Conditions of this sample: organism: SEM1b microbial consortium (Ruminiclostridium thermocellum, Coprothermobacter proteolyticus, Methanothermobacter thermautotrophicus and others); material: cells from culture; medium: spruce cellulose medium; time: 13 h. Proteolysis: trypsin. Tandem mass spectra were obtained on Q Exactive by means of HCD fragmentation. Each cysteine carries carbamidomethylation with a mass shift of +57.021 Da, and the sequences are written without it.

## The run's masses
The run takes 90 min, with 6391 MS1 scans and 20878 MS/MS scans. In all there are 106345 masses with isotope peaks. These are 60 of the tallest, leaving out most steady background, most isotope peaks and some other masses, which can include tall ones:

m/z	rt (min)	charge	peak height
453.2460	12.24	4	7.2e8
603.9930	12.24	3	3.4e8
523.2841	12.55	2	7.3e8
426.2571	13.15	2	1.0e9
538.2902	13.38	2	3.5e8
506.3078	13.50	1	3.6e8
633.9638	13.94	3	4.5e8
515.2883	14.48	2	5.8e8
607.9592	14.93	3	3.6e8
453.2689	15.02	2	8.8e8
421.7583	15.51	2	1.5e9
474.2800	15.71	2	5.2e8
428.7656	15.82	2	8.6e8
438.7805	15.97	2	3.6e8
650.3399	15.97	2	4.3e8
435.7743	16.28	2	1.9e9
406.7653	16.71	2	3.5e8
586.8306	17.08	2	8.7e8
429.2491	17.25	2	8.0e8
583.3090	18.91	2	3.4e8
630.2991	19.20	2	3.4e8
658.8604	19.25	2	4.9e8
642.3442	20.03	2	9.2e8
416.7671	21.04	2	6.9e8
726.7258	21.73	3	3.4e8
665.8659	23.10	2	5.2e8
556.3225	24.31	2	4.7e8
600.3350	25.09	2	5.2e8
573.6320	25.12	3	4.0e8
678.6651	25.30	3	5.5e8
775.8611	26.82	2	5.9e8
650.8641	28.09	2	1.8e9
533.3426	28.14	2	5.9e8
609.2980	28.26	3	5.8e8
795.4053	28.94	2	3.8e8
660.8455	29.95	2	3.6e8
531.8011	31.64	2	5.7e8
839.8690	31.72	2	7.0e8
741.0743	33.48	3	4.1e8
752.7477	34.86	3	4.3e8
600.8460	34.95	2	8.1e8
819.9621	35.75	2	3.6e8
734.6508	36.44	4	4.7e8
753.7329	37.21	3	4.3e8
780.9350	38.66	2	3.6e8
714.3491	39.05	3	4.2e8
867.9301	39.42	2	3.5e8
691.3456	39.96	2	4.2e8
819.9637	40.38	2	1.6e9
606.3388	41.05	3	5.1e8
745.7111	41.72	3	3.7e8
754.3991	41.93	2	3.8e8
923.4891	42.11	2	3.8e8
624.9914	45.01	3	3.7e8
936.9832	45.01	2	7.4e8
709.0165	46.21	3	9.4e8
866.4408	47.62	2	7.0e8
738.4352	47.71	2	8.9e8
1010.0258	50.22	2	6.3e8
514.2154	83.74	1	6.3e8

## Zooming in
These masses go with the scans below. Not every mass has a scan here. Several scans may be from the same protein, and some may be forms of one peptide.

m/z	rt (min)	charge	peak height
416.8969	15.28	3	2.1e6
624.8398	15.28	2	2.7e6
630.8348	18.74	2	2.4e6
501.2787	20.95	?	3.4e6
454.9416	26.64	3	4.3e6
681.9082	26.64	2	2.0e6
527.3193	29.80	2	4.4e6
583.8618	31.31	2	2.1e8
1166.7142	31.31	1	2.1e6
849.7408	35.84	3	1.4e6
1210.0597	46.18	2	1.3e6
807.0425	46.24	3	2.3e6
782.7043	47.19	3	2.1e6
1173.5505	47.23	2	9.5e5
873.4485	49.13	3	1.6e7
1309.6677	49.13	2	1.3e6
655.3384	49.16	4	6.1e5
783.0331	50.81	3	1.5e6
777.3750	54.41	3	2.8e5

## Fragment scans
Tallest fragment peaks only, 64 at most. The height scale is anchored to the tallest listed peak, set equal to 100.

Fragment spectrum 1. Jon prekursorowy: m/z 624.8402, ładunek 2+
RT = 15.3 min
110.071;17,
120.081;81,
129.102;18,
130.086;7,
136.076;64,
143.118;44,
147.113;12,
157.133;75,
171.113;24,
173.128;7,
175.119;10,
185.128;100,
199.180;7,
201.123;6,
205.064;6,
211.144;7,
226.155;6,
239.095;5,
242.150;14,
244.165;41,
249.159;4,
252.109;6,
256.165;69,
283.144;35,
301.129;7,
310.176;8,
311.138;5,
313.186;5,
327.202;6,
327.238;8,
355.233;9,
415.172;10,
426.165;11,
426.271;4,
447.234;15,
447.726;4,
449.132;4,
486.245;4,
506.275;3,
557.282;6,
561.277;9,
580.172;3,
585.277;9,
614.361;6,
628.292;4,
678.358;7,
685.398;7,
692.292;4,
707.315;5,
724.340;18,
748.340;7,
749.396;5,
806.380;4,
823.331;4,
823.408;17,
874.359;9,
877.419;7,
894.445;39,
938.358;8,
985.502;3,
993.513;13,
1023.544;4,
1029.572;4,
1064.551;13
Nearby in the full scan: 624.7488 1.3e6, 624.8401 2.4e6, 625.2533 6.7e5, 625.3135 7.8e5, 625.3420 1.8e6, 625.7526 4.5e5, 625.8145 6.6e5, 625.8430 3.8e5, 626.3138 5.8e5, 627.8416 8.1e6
Explained peaks: 147.113 (y1 +K) | 310.176 (y2 +Y) | 447.234 (y3 +H) | 561.277 (y4 +N) | 724.340 (y5 +Y) | 823.408 (y6 +V) | 894.445 (y7 +A) | 447.726 (y7 2+) | 993.513 (y8 +V) | 1064.551 (y9 +A) | 185.128 (b2 +AL) | 256.165 (b3 +A) | 355.233 (b4 +V) | 426.271 (b5 +A) | 129.102 (y1-H2O) | 130.086 (y1-NH3) | 707.315 (y5-NH3) | 806.380 (y6-NH3) | 877.419 (y7-NH3) | 157.133 (a2) | 327.238 (a4) | 143.118 (internal AV-CO) | 171.113 (internal AV) | 242.150 (internal AVA) | 252.109 (internal NH) | 301.129 (internal HY) | 415.172 (internal YNH) | 110.071 (imm(H)) | 136.076 (imm(Y))
Best candidate: ALAVAVYNHYK (almost certain)
Protein: ATP-dependent Clp protease ATP-binding subunit ClpX (clpX, A3DJ11, Acetivibrio thermocellus)

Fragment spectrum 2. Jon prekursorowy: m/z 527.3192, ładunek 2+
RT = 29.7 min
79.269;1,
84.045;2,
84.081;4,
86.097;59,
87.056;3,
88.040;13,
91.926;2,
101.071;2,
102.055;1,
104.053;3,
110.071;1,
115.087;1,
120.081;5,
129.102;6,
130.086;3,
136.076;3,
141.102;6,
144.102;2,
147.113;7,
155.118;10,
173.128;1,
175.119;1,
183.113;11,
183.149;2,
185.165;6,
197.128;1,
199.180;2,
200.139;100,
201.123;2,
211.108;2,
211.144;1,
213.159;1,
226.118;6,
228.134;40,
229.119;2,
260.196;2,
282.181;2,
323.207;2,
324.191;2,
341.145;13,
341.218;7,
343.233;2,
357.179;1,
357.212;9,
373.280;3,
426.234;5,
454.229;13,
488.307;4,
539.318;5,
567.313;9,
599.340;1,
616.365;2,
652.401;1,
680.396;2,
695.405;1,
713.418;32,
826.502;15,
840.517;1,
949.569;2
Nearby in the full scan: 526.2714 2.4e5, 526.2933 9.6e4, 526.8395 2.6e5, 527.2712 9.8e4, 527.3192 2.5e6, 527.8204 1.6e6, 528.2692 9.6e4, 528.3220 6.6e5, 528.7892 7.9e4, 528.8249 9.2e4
Explained peaks: 147.113 (y1 +K) | 260.196 (y2 +L) | 373.280 (y3 +L) | 488.307 (y4 +D) | 616.365 (y5 +Q) | 713.418 (y6 +P) | 357.212 (y6 2+) | 826.502 (y7 +L) | 228.134 (b2 +NI) | 341.218 (b3 +L) | 129.102 (y1-H2O) | 130.086 (y1-NH3) | 599.340 (y5-NH3) | 695.405 (y6-H2O) | 211.108 (b2-NH3) | 323.207 (b3-H2O) | 324.191 (b3-NH3) | 87.056 (a1) | 200.139 (a2) | 183.149 (internal LP-CO) | 201.123 (internal DL-CO) | 211.144 (internal LP) | 226.118 (internal PQ) | 229.119 (internal DL) | 341.145 (internal PQD) | 357.179 (internal QDL) | 454.229 (internal LPQD) | 567.313 (internal PQDLL) | 84.045 (imm(Q-NH3)) | 84.081 (imm(K-NH3)) | 86.097 (imm(L/I)) | 88.040 (imm(D)) | 101.071 (imm(Q))
Best candidate: NILPQDLLK (almost certain)
Protein: ATP-dependent Clp protease ATP-binding subunit ClpX (clpX, A3DJ11, Acetivibrio thermocellus)

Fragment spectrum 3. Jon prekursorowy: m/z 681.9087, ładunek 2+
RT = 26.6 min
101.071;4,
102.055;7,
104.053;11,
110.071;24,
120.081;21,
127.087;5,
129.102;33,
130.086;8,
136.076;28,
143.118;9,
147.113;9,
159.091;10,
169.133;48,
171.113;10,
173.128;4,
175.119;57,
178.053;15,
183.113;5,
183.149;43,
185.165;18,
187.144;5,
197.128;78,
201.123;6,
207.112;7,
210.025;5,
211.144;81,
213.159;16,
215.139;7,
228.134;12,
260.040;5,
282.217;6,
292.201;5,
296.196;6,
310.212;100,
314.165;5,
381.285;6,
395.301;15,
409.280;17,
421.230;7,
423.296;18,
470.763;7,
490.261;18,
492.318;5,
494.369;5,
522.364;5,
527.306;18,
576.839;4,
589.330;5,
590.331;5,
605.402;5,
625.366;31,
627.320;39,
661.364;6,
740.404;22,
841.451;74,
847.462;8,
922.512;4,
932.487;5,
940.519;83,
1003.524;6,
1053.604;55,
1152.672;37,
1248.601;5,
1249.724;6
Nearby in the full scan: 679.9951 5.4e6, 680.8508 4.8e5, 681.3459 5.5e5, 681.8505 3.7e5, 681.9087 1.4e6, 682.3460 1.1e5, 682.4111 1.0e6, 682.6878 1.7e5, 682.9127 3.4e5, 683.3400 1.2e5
Explained peaks: 175.119 (y1 +R) | 490.261 (y4 +SLD) | 627.320 (y5 +H) | 740.404 (y6 +L) | 841.451 (y7 +T) | 421.230 (y7 2+) | 940.519 (y8 +V) | 470.763 (y8 2+) | 1053.604 (y9 +I) | 527.306 (y9 2+) | 1152.672 (y10 +V) | 576.839 (y10 2+) | 1249.724 (y11 +P) | 625.366 (y11 2+) | 211.144 (b2 +LP) | 310.212 (b3 +V) | 423.296 (b4 +I) | 522.364 (b5 +V) | 922.512 (y8-H2O) | 292.201 (b3-H2O) | 605.402 (b6-H2O) | 183.149 (a2) | 282.217 (a3) | 395.301 (a4) | 494.369 (a5) | 169.133 (internal PV-CO) | 173.128 (internal VT-CO) | 183.113 (internal VT-H2O) | 185.165 (internal VI-CO) | 187.144 (internal TL-CO) | 197.128 (internal PV) | 201.123 (internal VT) | 213.159 (internal VI) | 215.139 (internal TL) | 409.280 (internal PVIV) | 110.071 (imm(H))
Best candidate: LPVIVTLHSLDR (almost certain)
Protein: ATP-dependent Clp protease ATP-binding subunit ClpX (clpX, A3DJ11, Acetivibrio thermocellus)

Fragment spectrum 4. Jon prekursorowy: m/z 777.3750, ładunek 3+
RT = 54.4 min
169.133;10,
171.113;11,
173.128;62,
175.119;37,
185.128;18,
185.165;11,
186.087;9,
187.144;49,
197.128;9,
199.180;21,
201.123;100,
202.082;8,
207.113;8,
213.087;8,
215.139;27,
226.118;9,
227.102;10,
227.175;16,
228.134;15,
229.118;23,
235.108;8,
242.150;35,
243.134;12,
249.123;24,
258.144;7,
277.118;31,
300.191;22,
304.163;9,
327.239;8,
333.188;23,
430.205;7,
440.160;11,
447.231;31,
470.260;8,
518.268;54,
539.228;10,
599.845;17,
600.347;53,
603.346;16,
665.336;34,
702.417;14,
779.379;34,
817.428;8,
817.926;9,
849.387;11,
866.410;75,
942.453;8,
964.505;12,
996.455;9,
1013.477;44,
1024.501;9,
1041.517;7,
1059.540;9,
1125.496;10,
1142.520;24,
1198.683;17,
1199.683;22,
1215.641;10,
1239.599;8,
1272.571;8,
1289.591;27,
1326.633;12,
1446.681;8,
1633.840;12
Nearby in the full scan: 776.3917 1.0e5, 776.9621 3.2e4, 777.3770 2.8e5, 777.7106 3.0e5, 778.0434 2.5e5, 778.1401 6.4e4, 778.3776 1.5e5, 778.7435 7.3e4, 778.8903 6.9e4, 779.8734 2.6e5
Explained peaks: 175.119 (y1 +R) | 333.188 (y3 +GT) | 447.231 (y4 +N) | 518.268 (y5 +A) | 665.336 (y6 +F) | 779.379 (y7 +N) | 866.410 (y8 +S) | 1013.477 (y9 +F) | 1142.520 (y10 +E) | 1289.591 (y11 +F) | 201.123 (b2 +TV) | 300.191 (b3 +V) | 942.453 (b9) | 1041.517 (b10 +V) | 430.205 (y4-NH3) | 849.387 (y8-NH3) | 996.455 (y9-NH3) | 1125.496 (y10-NH3) | 1272.571 (y11-NH3) | 1446.681 (b13-H2O) | 173.128 (a2) | 186.087 (internal AN) | 202.082 (internal SN) | 207.113 (internal FS-CO) | 235.108 (internal FS) | 249.123 (internal FE-CO) | 277.118 (internal FE) | 304.163 (internal GVF)
Best candidate: TVVWNGPMGVFEFSNFANGTR (almost certain)
Protein: Phosphoglycerate kinase (pgk, A3DBQ0, Acetivibrio thermocellus)

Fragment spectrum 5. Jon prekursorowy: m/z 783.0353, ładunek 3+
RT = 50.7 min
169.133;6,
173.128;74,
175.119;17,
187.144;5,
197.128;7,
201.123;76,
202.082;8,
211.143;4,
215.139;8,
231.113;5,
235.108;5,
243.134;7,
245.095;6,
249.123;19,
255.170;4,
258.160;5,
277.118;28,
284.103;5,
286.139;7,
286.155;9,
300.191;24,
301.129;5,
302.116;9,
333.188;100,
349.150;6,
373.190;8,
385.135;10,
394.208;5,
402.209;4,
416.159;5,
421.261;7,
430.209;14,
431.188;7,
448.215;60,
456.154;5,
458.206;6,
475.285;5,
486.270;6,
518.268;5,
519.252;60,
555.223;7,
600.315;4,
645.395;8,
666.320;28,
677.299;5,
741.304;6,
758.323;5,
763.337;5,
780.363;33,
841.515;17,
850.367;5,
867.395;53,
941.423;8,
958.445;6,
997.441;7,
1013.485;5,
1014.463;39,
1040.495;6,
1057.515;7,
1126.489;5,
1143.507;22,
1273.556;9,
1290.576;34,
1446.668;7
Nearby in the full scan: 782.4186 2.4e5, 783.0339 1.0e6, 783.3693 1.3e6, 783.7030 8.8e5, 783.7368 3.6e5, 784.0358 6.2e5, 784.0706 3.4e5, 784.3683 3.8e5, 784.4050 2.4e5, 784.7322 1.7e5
Compared with scan 4, this peptide measures about 16.98 Da heavier. Recurring here: that scan's b2, b3, y1 and y3.
Explained peaks: 175.119 (y1 +R) | 333.188 (y3 +GT) | 448.215 (y4 +N(+0.98)) | 519.252 (y5 +A) | 666.320 (y6 +F) | 780.363 (y7 +N) | 867.395 (y8 +S) | 1014.463 (y9 +F) | 1143.507 (y10 +E) | 1290.576 (y11 +F) | 1446.668 (y13 +GV) | 201.123 (b2 +TV) | 300.191 (b3 +V) | 486.270 (b4 +W) | 600.315 (b5 +N) | 958.445 (b9) | 1057.515 (b10 +V) | 430.209 (y4-H2O) | 431.188 (y4-NH3) | 763.337 (y7-NH3) | 850.367 (y8-NH3) | 997.441 (y9-NH3) | 1126.489 (y10-NH3) | 1273.556 (y11-NH3) | 941.423 (b9-NH3) | 1040.495 (b10-NH3) | 173.128 (a2) | 202.082 (internal SN) | 235.108 (internal FS) | 245.095 (internal PM(+15.99)) | 249.123 (internal FE-CO) | 258.160 (internal VW-CO) | 277.118 (internal FE) | 286.155 (internal VW) | 301.129 (internal WN) | 302.116 (internal GPM(+15.99)) | 349.150 (internal FSN) | 416.159 (internal NGPM(+15.99)) | 677.299 (internal PM(+15.99)GVFE)
Best candidate: TVVWNGPM(+15.99)GVFEFSNFAN(+0.98)GTR (highly likely)
Protein: Phosphoglycerate kinase (pgk, A3DBQ0, Acetivibrio thermocellus)

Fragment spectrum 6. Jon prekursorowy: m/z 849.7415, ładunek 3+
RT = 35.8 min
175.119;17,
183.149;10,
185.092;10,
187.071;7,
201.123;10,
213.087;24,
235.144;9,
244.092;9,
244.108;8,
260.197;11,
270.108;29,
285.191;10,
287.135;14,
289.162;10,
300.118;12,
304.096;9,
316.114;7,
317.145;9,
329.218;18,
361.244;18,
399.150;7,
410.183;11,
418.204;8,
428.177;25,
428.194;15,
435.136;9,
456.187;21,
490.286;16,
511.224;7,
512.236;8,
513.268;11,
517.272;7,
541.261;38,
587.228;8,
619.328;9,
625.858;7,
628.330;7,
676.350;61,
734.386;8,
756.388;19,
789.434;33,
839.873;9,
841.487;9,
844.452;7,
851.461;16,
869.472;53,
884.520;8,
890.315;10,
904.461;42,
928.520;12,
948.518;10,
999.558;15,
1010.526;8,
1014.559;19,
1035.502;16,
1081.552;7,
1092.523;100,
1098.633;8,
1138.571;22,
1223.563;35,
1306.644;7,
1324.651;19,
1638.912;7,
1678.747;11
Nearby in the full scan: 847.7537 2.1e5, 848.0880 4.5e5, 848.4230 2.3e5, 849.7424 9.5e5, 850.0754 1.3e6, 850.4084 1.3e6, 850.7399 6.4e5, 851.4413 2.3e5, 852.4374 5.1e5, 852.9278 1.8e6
Explained peaks: 260.197 (y2 +IK) | 361.244 (y3 +T) | 490.286 (y4 +E) | 619.328 (y5 +E) | 676.350 (y6 +G) | 789.434 (y7 +I) | 904.461 (y8 +D) | 1035.502 (y9 +M) | 1092.523 (y10 +G) | 1223.563 (y11 +M) | 1678.747 (y15) | 839.873 (y15 2+) | 329.218 (b3 +KTV) | 628.330 (b6 +PSD) | 756.388 (b7 +Q) | 869.472 (b8 +I) | 1081.552 (b10 +PD) | 1138.571 (b11 +G) | 1324.651 (b12 +W) | 851.461 (b8-H2O) | 948.518 (b9-H2O) | 1306.644 (b12-H2O) | 185.092 (internal PS) | 187.071 (internal GE) | 201.123 (internal TV) | 213.087 (internal PD) | 244.092 (internal DQ) | 244.108 (internal GW) | 270.108 (internal PDG) | 300.118 (internal PSD) | 304.096 (internal GMD) | 316.114 (internal GEE) | 428.177 (internal PSDQ) | 435.136 (internal MGMD) | 456.187 (internal PDGW) | 541.261 (internal PSDQI) | 587.228 (internal PDGWM)
Best candidate: KTVPSDQIPDGWMGMDIGEETIK (almost certain)
Protein: Phosphoglycerate kinase (pgk, A3DBQ0, Acetivibrio thermocellus)

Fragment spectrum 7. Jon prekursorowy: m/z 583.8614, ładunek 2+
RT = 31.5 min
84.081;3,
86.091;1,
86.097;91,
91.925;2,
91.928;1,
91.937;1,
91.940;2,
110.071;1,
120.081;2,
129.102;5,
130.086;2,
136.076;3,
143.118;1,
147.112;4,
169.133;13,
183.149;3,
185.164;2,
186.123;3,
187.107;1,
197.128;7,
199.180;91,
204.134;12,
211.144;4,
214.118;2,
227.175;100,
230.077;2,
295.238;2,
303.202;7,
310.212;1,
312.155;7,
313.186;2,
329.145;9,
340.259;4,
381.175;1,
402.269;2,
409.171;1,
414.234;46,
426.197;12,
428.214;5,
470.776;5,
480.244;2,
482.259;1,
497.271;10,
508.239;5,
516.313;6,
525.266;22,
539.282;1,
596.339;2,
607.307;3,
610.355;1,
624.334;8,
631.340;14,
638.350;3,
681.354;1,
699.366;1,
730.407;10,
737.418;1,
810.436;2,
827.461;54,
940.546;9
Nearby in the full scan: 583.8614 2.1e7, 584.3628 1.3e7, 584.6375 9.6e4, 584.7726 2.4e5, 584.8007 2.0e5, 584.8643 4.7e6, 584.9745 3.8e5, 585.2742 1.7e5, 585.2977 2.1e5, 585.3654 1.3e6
Explained peaks: 147.112 (y1 +K) | 204.134 (y2 +G) | 303.202 (y3 +V) | 402.269 (y4 +V) | 516.313 (y5 +N) | 631.340 (y6 +D) | 730.407 (y7 +V) | 827.461 (y8 +P) | 414.234 (y8 2+) | 940.546 (y9 +L) | 470.776 (y9 2+) | 227.175 (b2 +LL) | 340.259 (b3 +L) | 129.102 (y1-H2O) | 130.086 (y1-NH3) | 186.123 (y2-H2O) | 187.107 (y2-NH3) | 810.436 (y8-NH3) | 199.180 (a2) | 169.133 (internal PV-CO) | 183.149 (internal LP-CO) | 197.128 (internal PV) | 211.144 (internal LP) | 214.118 (internal NV) | 230.077 (internal DN) | 310.212 (internal LPV) | 312.155 (internal PVD) | 313.186 (internal NVV) | 329.145 (internal VDN) | 426.197 (internal PVDN) | 428.214 (internal VDNV) | 525.266 (internal PVDNV) | 624.334 (internal PVDNVV) | 84.081 (imm(K-NH3)) | 86.097 (imm(L/I))
Best candidate: LLLPVDNVVGK (almost certain)
Protein: Phosphoglycerate kinase (pgk, A3DBQ0, Acetivibrio thermocellus)

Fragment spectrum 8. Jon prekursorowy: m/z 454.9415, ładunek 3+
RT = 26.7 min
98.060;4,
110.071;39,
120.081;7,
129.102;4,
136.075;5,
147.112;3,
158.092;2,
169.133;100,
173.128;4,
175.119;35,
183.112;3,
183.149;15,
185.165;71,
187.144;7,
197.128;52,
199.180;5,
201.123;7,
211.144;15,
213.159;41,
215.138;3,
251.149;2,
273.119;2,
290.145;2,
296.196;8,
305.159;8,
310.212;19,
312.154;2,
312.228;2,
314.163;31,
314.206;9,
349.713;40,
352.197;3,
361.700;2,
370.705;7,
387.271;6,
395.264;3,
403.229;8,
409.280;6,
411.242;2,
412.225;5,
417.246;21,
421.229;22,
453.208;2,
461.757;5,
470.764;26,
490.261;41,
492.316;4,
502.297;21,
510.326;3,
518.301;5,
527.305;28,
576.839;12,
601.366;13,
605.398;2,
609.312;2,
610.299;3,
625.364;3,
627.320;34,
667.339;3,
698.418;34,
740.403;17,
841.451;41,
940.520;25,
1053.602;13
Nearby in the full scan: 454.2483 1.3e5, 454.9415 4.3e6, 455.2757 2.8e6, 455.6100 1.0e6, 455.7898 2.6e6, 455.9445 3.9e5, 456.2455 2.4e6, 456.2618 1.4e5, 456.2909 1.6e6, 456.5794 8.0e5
Same neutral mass as scan 3, at another charge and at about the same time. The peaks in common include scan 3's y7, y7 2+, y8, y8 2+, y9, y9 2+, y10 2+ and y11 2+.
Explained peaks: 175.119 (y1 +R) | 290.145 (y2 +D) | 403.229 (y3 +L) | 490.261 (y4 +S) | 627.320 (y5 +H) | 314.163 (y5 2+) | 740.403 (y6 +L) | 370.705 (y6 2+) | 841.451 (y7 +T) | 421.229 (y7 2+) | 940.520 (y8 +V) | 470.764 (y8 2+) | 1053.602 (y9 +I) | 527.305 (y9 2+) | 576.839 (y10 2+ +V) | 625.364 (y11 2+ +P) | 417.246 (y11 3+) | 211.144 (b2 +LP) | 310.212 (b3 +V) | 158.092 (y1-NH3) | 273.119 (y2-NH3) | 609.312 (y5-H2O) | 610.299 (y5-NH3) | 305.159 (y5-H2O 2+) | 361.700 (y6-H2O 2+) | 412.225 (y7-H2O 2+) | 461.757 (y8-H2O 2+) | 518.301 (y9-H2O 2+) | 605.398 (b6-H2O) | 183.149 (a2) | 169.133 (internal PV-CO) | 173.128 (internal VT-CO) | 183.112 (internal VT-H2O) | 187.144 (internal TL-CO) | 197.128 (internal PV) | 201.123 (internal VT) | 215.138 (internal TL) | 251.149 (internal LH) | 296.196 (internal IVT-H2O) | 312.228 (internal VIV) | 314.206 (internal IVT) | 352.197 (internal TLH) | 453.208 (internal HSLD) | 510.326 (internal PVIVT) | 110.071 (imm(H))
Best candidate: LPVIVTLHSLDR (almost certain)
Protein: ATP-dependent Clp protease ATP-binding subunit ClpX (clpX, A3DJ11, Acetivibrio thermocellus)
Probable second peptide in the scan: VIPVDVLR (2+), giving 213.159 (b2) | 387.271 (y3) | 409.280 (b4) | 502.297 (y4) | 601.366 (y5) | 698.418 (y6)

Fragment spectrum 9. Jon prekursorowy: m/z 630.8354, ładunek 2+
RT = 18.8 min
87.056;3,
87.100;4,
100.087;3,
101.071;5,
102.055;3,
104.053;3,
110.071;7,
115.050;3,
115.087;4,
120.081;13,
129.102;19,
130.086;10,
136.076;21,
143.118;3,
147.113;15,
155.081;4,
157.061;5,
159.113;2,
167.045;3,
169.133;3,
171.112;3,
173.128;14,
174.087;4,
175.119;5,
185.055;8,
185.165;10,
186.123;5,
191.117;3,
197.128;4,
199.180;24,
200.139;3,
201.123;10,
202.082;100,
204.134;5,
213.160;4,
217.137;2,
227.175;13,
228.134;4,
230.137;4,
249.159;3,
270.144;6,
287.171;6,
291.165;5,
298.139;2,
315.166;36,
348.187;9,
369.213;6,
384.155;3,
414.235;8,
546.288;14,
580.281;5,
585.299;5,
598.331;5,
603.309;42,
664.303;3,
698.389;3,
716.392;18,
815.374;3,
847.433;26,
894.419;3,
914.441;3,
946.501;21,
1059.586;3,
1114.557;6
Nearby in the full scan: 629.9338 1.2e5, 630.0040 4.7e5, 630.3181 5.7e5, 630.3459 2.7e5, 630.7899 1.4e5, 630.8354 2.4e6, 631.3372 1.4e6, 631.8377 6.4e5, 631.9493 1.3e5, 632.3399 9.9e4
Explained peaks: 147.113 (y1 +K) | 204.134 (y2 +G) | 291.165 (y3 +S) | 348.187 (y4 +G) | 546.288 (y6 +PT) | 603.309 (y7 +G) | 716.392 (y8 +L) | 847.433 (y9 +M) | 946.501 (y10 +V) | 1059.586 (y11 +I) | 202.082 (b2 +SN) | 315.166 (b3 +I) | 414.235 (b4 +V) | 1114.557 (b12) | 129.102 (y1-H2O) | 130.086 (y1-NH3) | 186.123 (y2-H2O) | 585.299 (y7-H2O) | 698.389 (y8-H2O) | 185.055 (b2-NH3) | 298.139 (b3-NH3) | 174.087 (a2) | 287.171 (a3) | 143.118 (internal LG-CO) | 155.081 (internal GP) | 171.112 (internal LG) | 185.165 (internal IV-CO) | 200.139 (internal NI-CO) | 213.160 (internal IV) | 228.134 (internal NI) | 369.213 (internal LGPT) | 87.056 (imm(N)) | 104.053 (imm(M))
Best candidate: SNIVMLGPTGSGK (about even); else SNIVMIGPTGSGK (about even)
Protein: ATP-dependent Clp protease ATP-binding subunit ClpX (clpX, A3DJ11, Acetivibrio thermocellus)

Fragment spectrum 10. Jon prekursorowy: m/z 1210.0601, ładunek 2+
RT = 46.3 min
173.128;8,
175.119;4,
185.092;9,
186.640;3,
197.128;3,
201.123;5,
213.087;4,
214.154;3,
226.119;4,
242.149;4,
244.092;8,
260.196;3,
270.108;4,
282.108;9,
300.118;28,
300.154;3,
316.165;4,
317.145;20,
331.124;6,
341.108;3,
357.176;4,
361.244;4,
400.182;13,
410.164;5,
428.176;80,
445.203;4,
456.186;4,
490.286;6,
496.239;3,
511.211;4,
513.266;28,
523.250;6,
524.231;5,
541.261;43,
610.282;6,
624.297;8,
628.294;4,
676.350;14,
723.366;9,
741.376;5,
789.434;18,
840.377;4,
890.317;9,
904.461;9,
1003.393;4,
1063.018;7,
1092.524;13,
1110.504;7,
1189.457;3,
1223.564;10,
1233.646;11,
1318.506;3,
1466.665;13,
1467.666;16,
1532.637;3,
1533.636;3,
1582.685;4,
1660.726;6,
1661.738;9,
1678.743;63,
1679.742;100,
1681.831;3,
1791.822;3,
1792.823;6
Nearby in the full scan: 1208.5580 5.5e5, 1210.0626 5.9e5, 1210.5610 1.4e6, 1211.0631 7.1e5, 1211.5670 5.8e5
Relative to scan 6, the neutral mass is about 128.10 Da lighter. The peaks in common include scan 6's y3, y4, y6, y7, y8, y10, y11 and y15. Moved by the same mass: scan 6's b3 to 201.123 (b2 here), b7 to 628.294 (b6 here), b8 to 741.376 (b7 here).
Explained peaks: 260.196 (y2 +IK) | 361.244 (y3 +T) | 490.286 (y4 +E) | 676.350 (y6 +GE) | 789.434 (y7 +I) | 904.461 (y8 +D) | 1092.524 (y10 +GM) | 1223.564 (y11 +M) | 1466.665 (y13 +GW) | 1678.743 (y15 +PD) | 1791.822 (y16 +I) | 201.123 (b2 +TV) | 628.294 (b6) | 741.376 (b7 +I) | 1660.726 (y15-H2O) | 610.282 (b6-H2O) | 723.366 (b7-H2O) | 173.128 (a2) | 270.108 (internal PDG) | 282.108 (internal PSD-H2O) | 300.118 (internal PSD) | 300.154 (internal IGE) | 331.124 (internal SDQ) | 357.176 (internal DQI) | 428.176 (internal PSDQ) | 456.186 (internal PDGW) | 541.261 (internal PSDQI) | 1467.666 (y13 13C) | 1661.738 (y15-H2O 13C) | 1679.742 (y15 13C) | 1792.823 (y16 13C)
Best candidate: TVPSDQIPDGWMGMDIGEETIK (almost certain)
Protein: Phosphoglycerate kinase (pgk, A3DBQ0, Acetivibrio thermocellus)

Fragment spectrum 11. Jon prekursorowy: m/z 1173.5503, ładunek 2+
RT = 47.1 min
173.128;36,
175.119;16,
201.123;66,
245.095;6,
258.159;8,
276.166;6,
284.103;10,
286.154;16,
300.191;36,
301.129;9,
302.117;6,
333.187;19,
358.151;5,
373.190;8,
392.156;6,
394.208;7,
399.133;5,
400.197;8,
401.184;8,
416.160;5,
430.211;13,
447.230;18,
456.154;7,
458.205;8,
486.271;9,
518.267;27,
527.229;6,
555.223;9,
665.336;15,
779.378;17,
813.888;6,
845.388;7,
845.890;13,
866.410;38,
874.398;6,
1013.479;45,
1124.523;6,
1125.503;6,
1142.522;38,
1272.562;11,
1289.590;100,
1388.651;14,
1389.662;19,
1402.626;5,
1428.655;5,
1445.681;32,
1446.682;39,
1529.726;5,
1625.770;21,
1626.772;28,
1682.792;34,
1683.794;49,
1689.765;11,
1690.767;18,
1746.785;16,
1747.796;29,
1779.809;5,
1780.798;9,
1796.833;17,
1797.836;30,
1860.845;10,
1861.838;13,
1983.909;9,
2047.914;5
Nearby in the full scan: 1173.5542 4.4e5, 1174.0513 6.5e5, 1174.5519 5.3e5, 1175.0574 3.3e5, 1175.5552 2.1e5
Relative to scan 5, the neutral mass is about 1.00 Da lighter. Recurring here: that scan's b2, b3, b4, y1 and y3. Shifted by that mass: that scan's y5 to 518.267, y6 to 665.336, y7 to 779.378, y8 to 866.410, y9 to 1013.479.
Explained peaks: 175.119 (y1 +R) | 276.166 (y2 +T) | 333.187 (y3 +G) | 447.230 (y4 +N) | 518.267 (y5 +A) | 665.336 (y6 +F) | 779.378 (y7 +N) | 866.410 (y8 +S) | 1013.479 (y9 +F) | 1142.522 (y10 +E) | 1289.590 (y11 +F) | 1388.651 (y12 +V) | 1445.681 (y13 +G) | 1689.765 (y15 +PM(+15.99)) | 845.388 (y15 2+) | 1746.785 (y16 +G) | 1860.845 (y17 +N) | 201.123 (b2 +TV) | 300.191 (b3 +V) | 486.271 (b4 +W) | 1125.503 (y10-NH3) | 1272.562 (y11-NH3) | 1428.655 (y13-NH3) | 1625.770 (y15-CH4SO) | 1682.792 (y16-CH4SO) | 1796.833 (y17-CH4SO) | 173.128 (a2) | 245.095 (internal PM(+15.99)) | 258.159 (internal VW-CO) | 286.154 (internal VW) | 301.129 (internal WN) | 302.117 (internal GPM(+15.99)) | 358.151 (internal WNG) | 400.197 (internal VWN) | 401.184 (internal PM(+15.99)GV) | 416.160 (internal NGPM(+15.99)) | 845.890 (y15 2+ 13C) | 1389.662 (y12 13C) | 1446.682 (y13 13C) | 1626.772 (y15-CH4SO 13C) | 1683.794 (y16-CH4SO 13C) | 1690.767 (y15 13C) | 1747.796 (y16 13C) | 1797.836 (y17-CH4SO 13C) | 1861.838 (y17 13C)
Best candidate: TVVWNGPM(+15.99)GVFEFSNFANGTR (almost certain)
Protein: Phosphoglycerate kinase (pgk, A3DBQ0, Acetivibrio thermocellus)

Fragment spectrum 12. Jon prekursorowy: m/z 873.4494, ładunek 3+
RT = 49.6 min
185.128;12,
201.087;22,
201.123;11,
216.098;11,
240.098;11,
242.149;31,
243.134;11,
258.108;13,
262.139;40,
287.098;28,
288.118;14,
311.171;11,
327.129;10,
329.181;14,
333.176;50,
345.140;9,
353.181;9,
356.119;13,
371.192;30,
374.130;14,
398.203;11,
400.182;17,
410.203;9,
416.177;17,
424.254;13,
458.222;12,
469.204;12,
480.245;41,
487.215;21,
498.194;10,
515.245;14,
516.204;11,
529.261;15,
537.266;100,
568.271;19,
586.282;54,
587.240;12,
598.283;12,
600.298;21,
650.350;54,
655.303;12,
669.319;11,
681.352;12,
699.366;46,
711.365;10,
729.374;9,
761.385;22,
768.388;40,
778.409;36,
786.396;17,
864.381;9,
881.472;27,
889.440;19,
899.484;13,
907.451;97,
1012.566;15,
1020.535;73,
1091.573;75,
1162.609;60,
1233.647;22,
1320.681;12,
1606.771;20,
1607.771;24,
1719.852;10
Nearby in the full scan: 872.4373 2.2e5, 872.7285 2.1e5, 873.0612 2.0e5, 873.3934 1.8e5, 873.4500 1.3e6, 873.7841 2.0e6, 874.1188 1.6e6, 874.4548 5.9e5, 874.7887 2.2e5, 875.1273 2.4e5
Explained peaks: 262.139 (y2 +DK) | 333.176 (y3 +A) | 480.245 (y4 +F) | 537.266 (y5 +G) | 650.350 (y6 +L) | 778.409 (y7 +Q) | 907.451 (y8 +E) | 1020.535 (y9 +I) | 1091.573 (y10 +A) | 1162.609 (y11 +A) | 1233.647 (y12 +A) | 1320.681 (y13 +S) | 1606.771 (y17) | 1719.852 (y18 +I) | 242.149 (b3 +AVA) | 371.192 (b4 +E) | 458.222 (b5 +S) | 515.245 (b6 +G) | 586.282 (b7 +A) | 699.366 (b8 +I) | 786.396 (b9 +S) | 899.484 (b10 +I) | 1012.566 (b11 +I) | 761.385 (y7-NH3) | 889.440 (y8-H2O) | 353.181 (b4-H2O) | 568.271 (b7-H2O) | 681.352 (b8-H2O) | 768.388 (b9-H2O) | 881.472 (b10-H2O) | 185.128 (internal AI) | 201.087 (internal AE) | 201.123 (internal IS) | 216.098 (internal SGA) | 240.098 (internal EQ-H2O) | 243.134 (internal IE) | 258.108 (internal EQ) | 287.098 (internal GGGD) | 288.118 (internal AES) | 329.181 (internal SGAI) | 345.140 (internal AESG) | 1607.771 (y17 13C)
Best candidate: AVAESGAISIIGGGDSAAAIEQLGFADK (almost certain)
Protein: Phosphoglycerate kinase (pgk, A3DBQ0, Acetivibrio thermocellus)

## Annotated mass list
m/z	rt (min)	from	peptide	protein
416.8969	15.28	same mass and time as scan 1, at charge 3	ALAVAVYNHYK	clpX
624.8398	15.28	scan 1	ALAVAVYNHYK	clpX
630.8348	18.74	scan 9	SNIVMLGPTGSGK (I or L uncertain)	clpX
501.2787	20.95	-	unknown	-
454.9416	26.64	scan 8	LPVIVTLHSLDR	clpX
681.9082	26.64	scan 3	LPVIVTLHSLDR	clpX
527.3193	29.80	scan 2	NILPQDLLK	clpX
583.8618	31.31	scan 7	LLLPVDNVVGK	pgk
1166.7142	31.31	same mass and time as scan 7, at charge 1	LLLPVDNVVGK	pgk
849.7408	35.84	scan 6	KTVPSDQIPDGWMGMDIGEETIK	pgk
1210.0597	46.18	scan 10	TVPSDQIPDGWMGMDIGEETIK	pgk
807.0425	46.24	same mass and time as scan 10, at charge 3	TVPSDQIPDGWMGMDIGEETIK	pgk
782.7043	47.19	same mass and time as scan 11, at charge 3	TVVWNGPM(+15.99)GVFEFSNFANGTR	pgk
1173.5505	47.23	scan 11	TVVWNGPM(+15.99)GVFEFSNFANGTR	pgk
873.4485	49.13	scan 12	AVAESGAISIIGGGDSAAAIEQLGFADK	pgk
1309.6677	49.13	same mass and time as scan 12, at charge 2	AVAESGAISIIGGGDSAAAIEQLGFADK	pgk
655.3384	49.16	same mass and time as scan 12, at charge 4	AVAESGAISIIGGGDSAAAIEQLGFADK	pgk
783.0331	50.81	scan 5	TVVWNGPM(+15.99)GVFEFSNFAN(+0.98)GTR	pgk
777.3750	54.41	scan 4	TVVWNGPMGVFEFSNFANGTR	pgk

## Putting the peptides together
- Scans 1, 2, 3, 8 and 9: 4 peptides of ATP-dependent Clp protease ATP-binding subunit ClpX (clpX, A3DJ11, Acetivibrio thermocellus). These scans cover residues 84-94, 110-122, 284-292 and 303-314 of its 431 residues.
- Scans 4, 5, 6, 7, 10, 11 and 12: 5 peptides of Phosphoglycerate kinase (pgk, A3DBQ0, Acetivibrio thermocellus). These scans cover residues 264-274, 283-305, 316-336 and 341-368 of its 397 residues.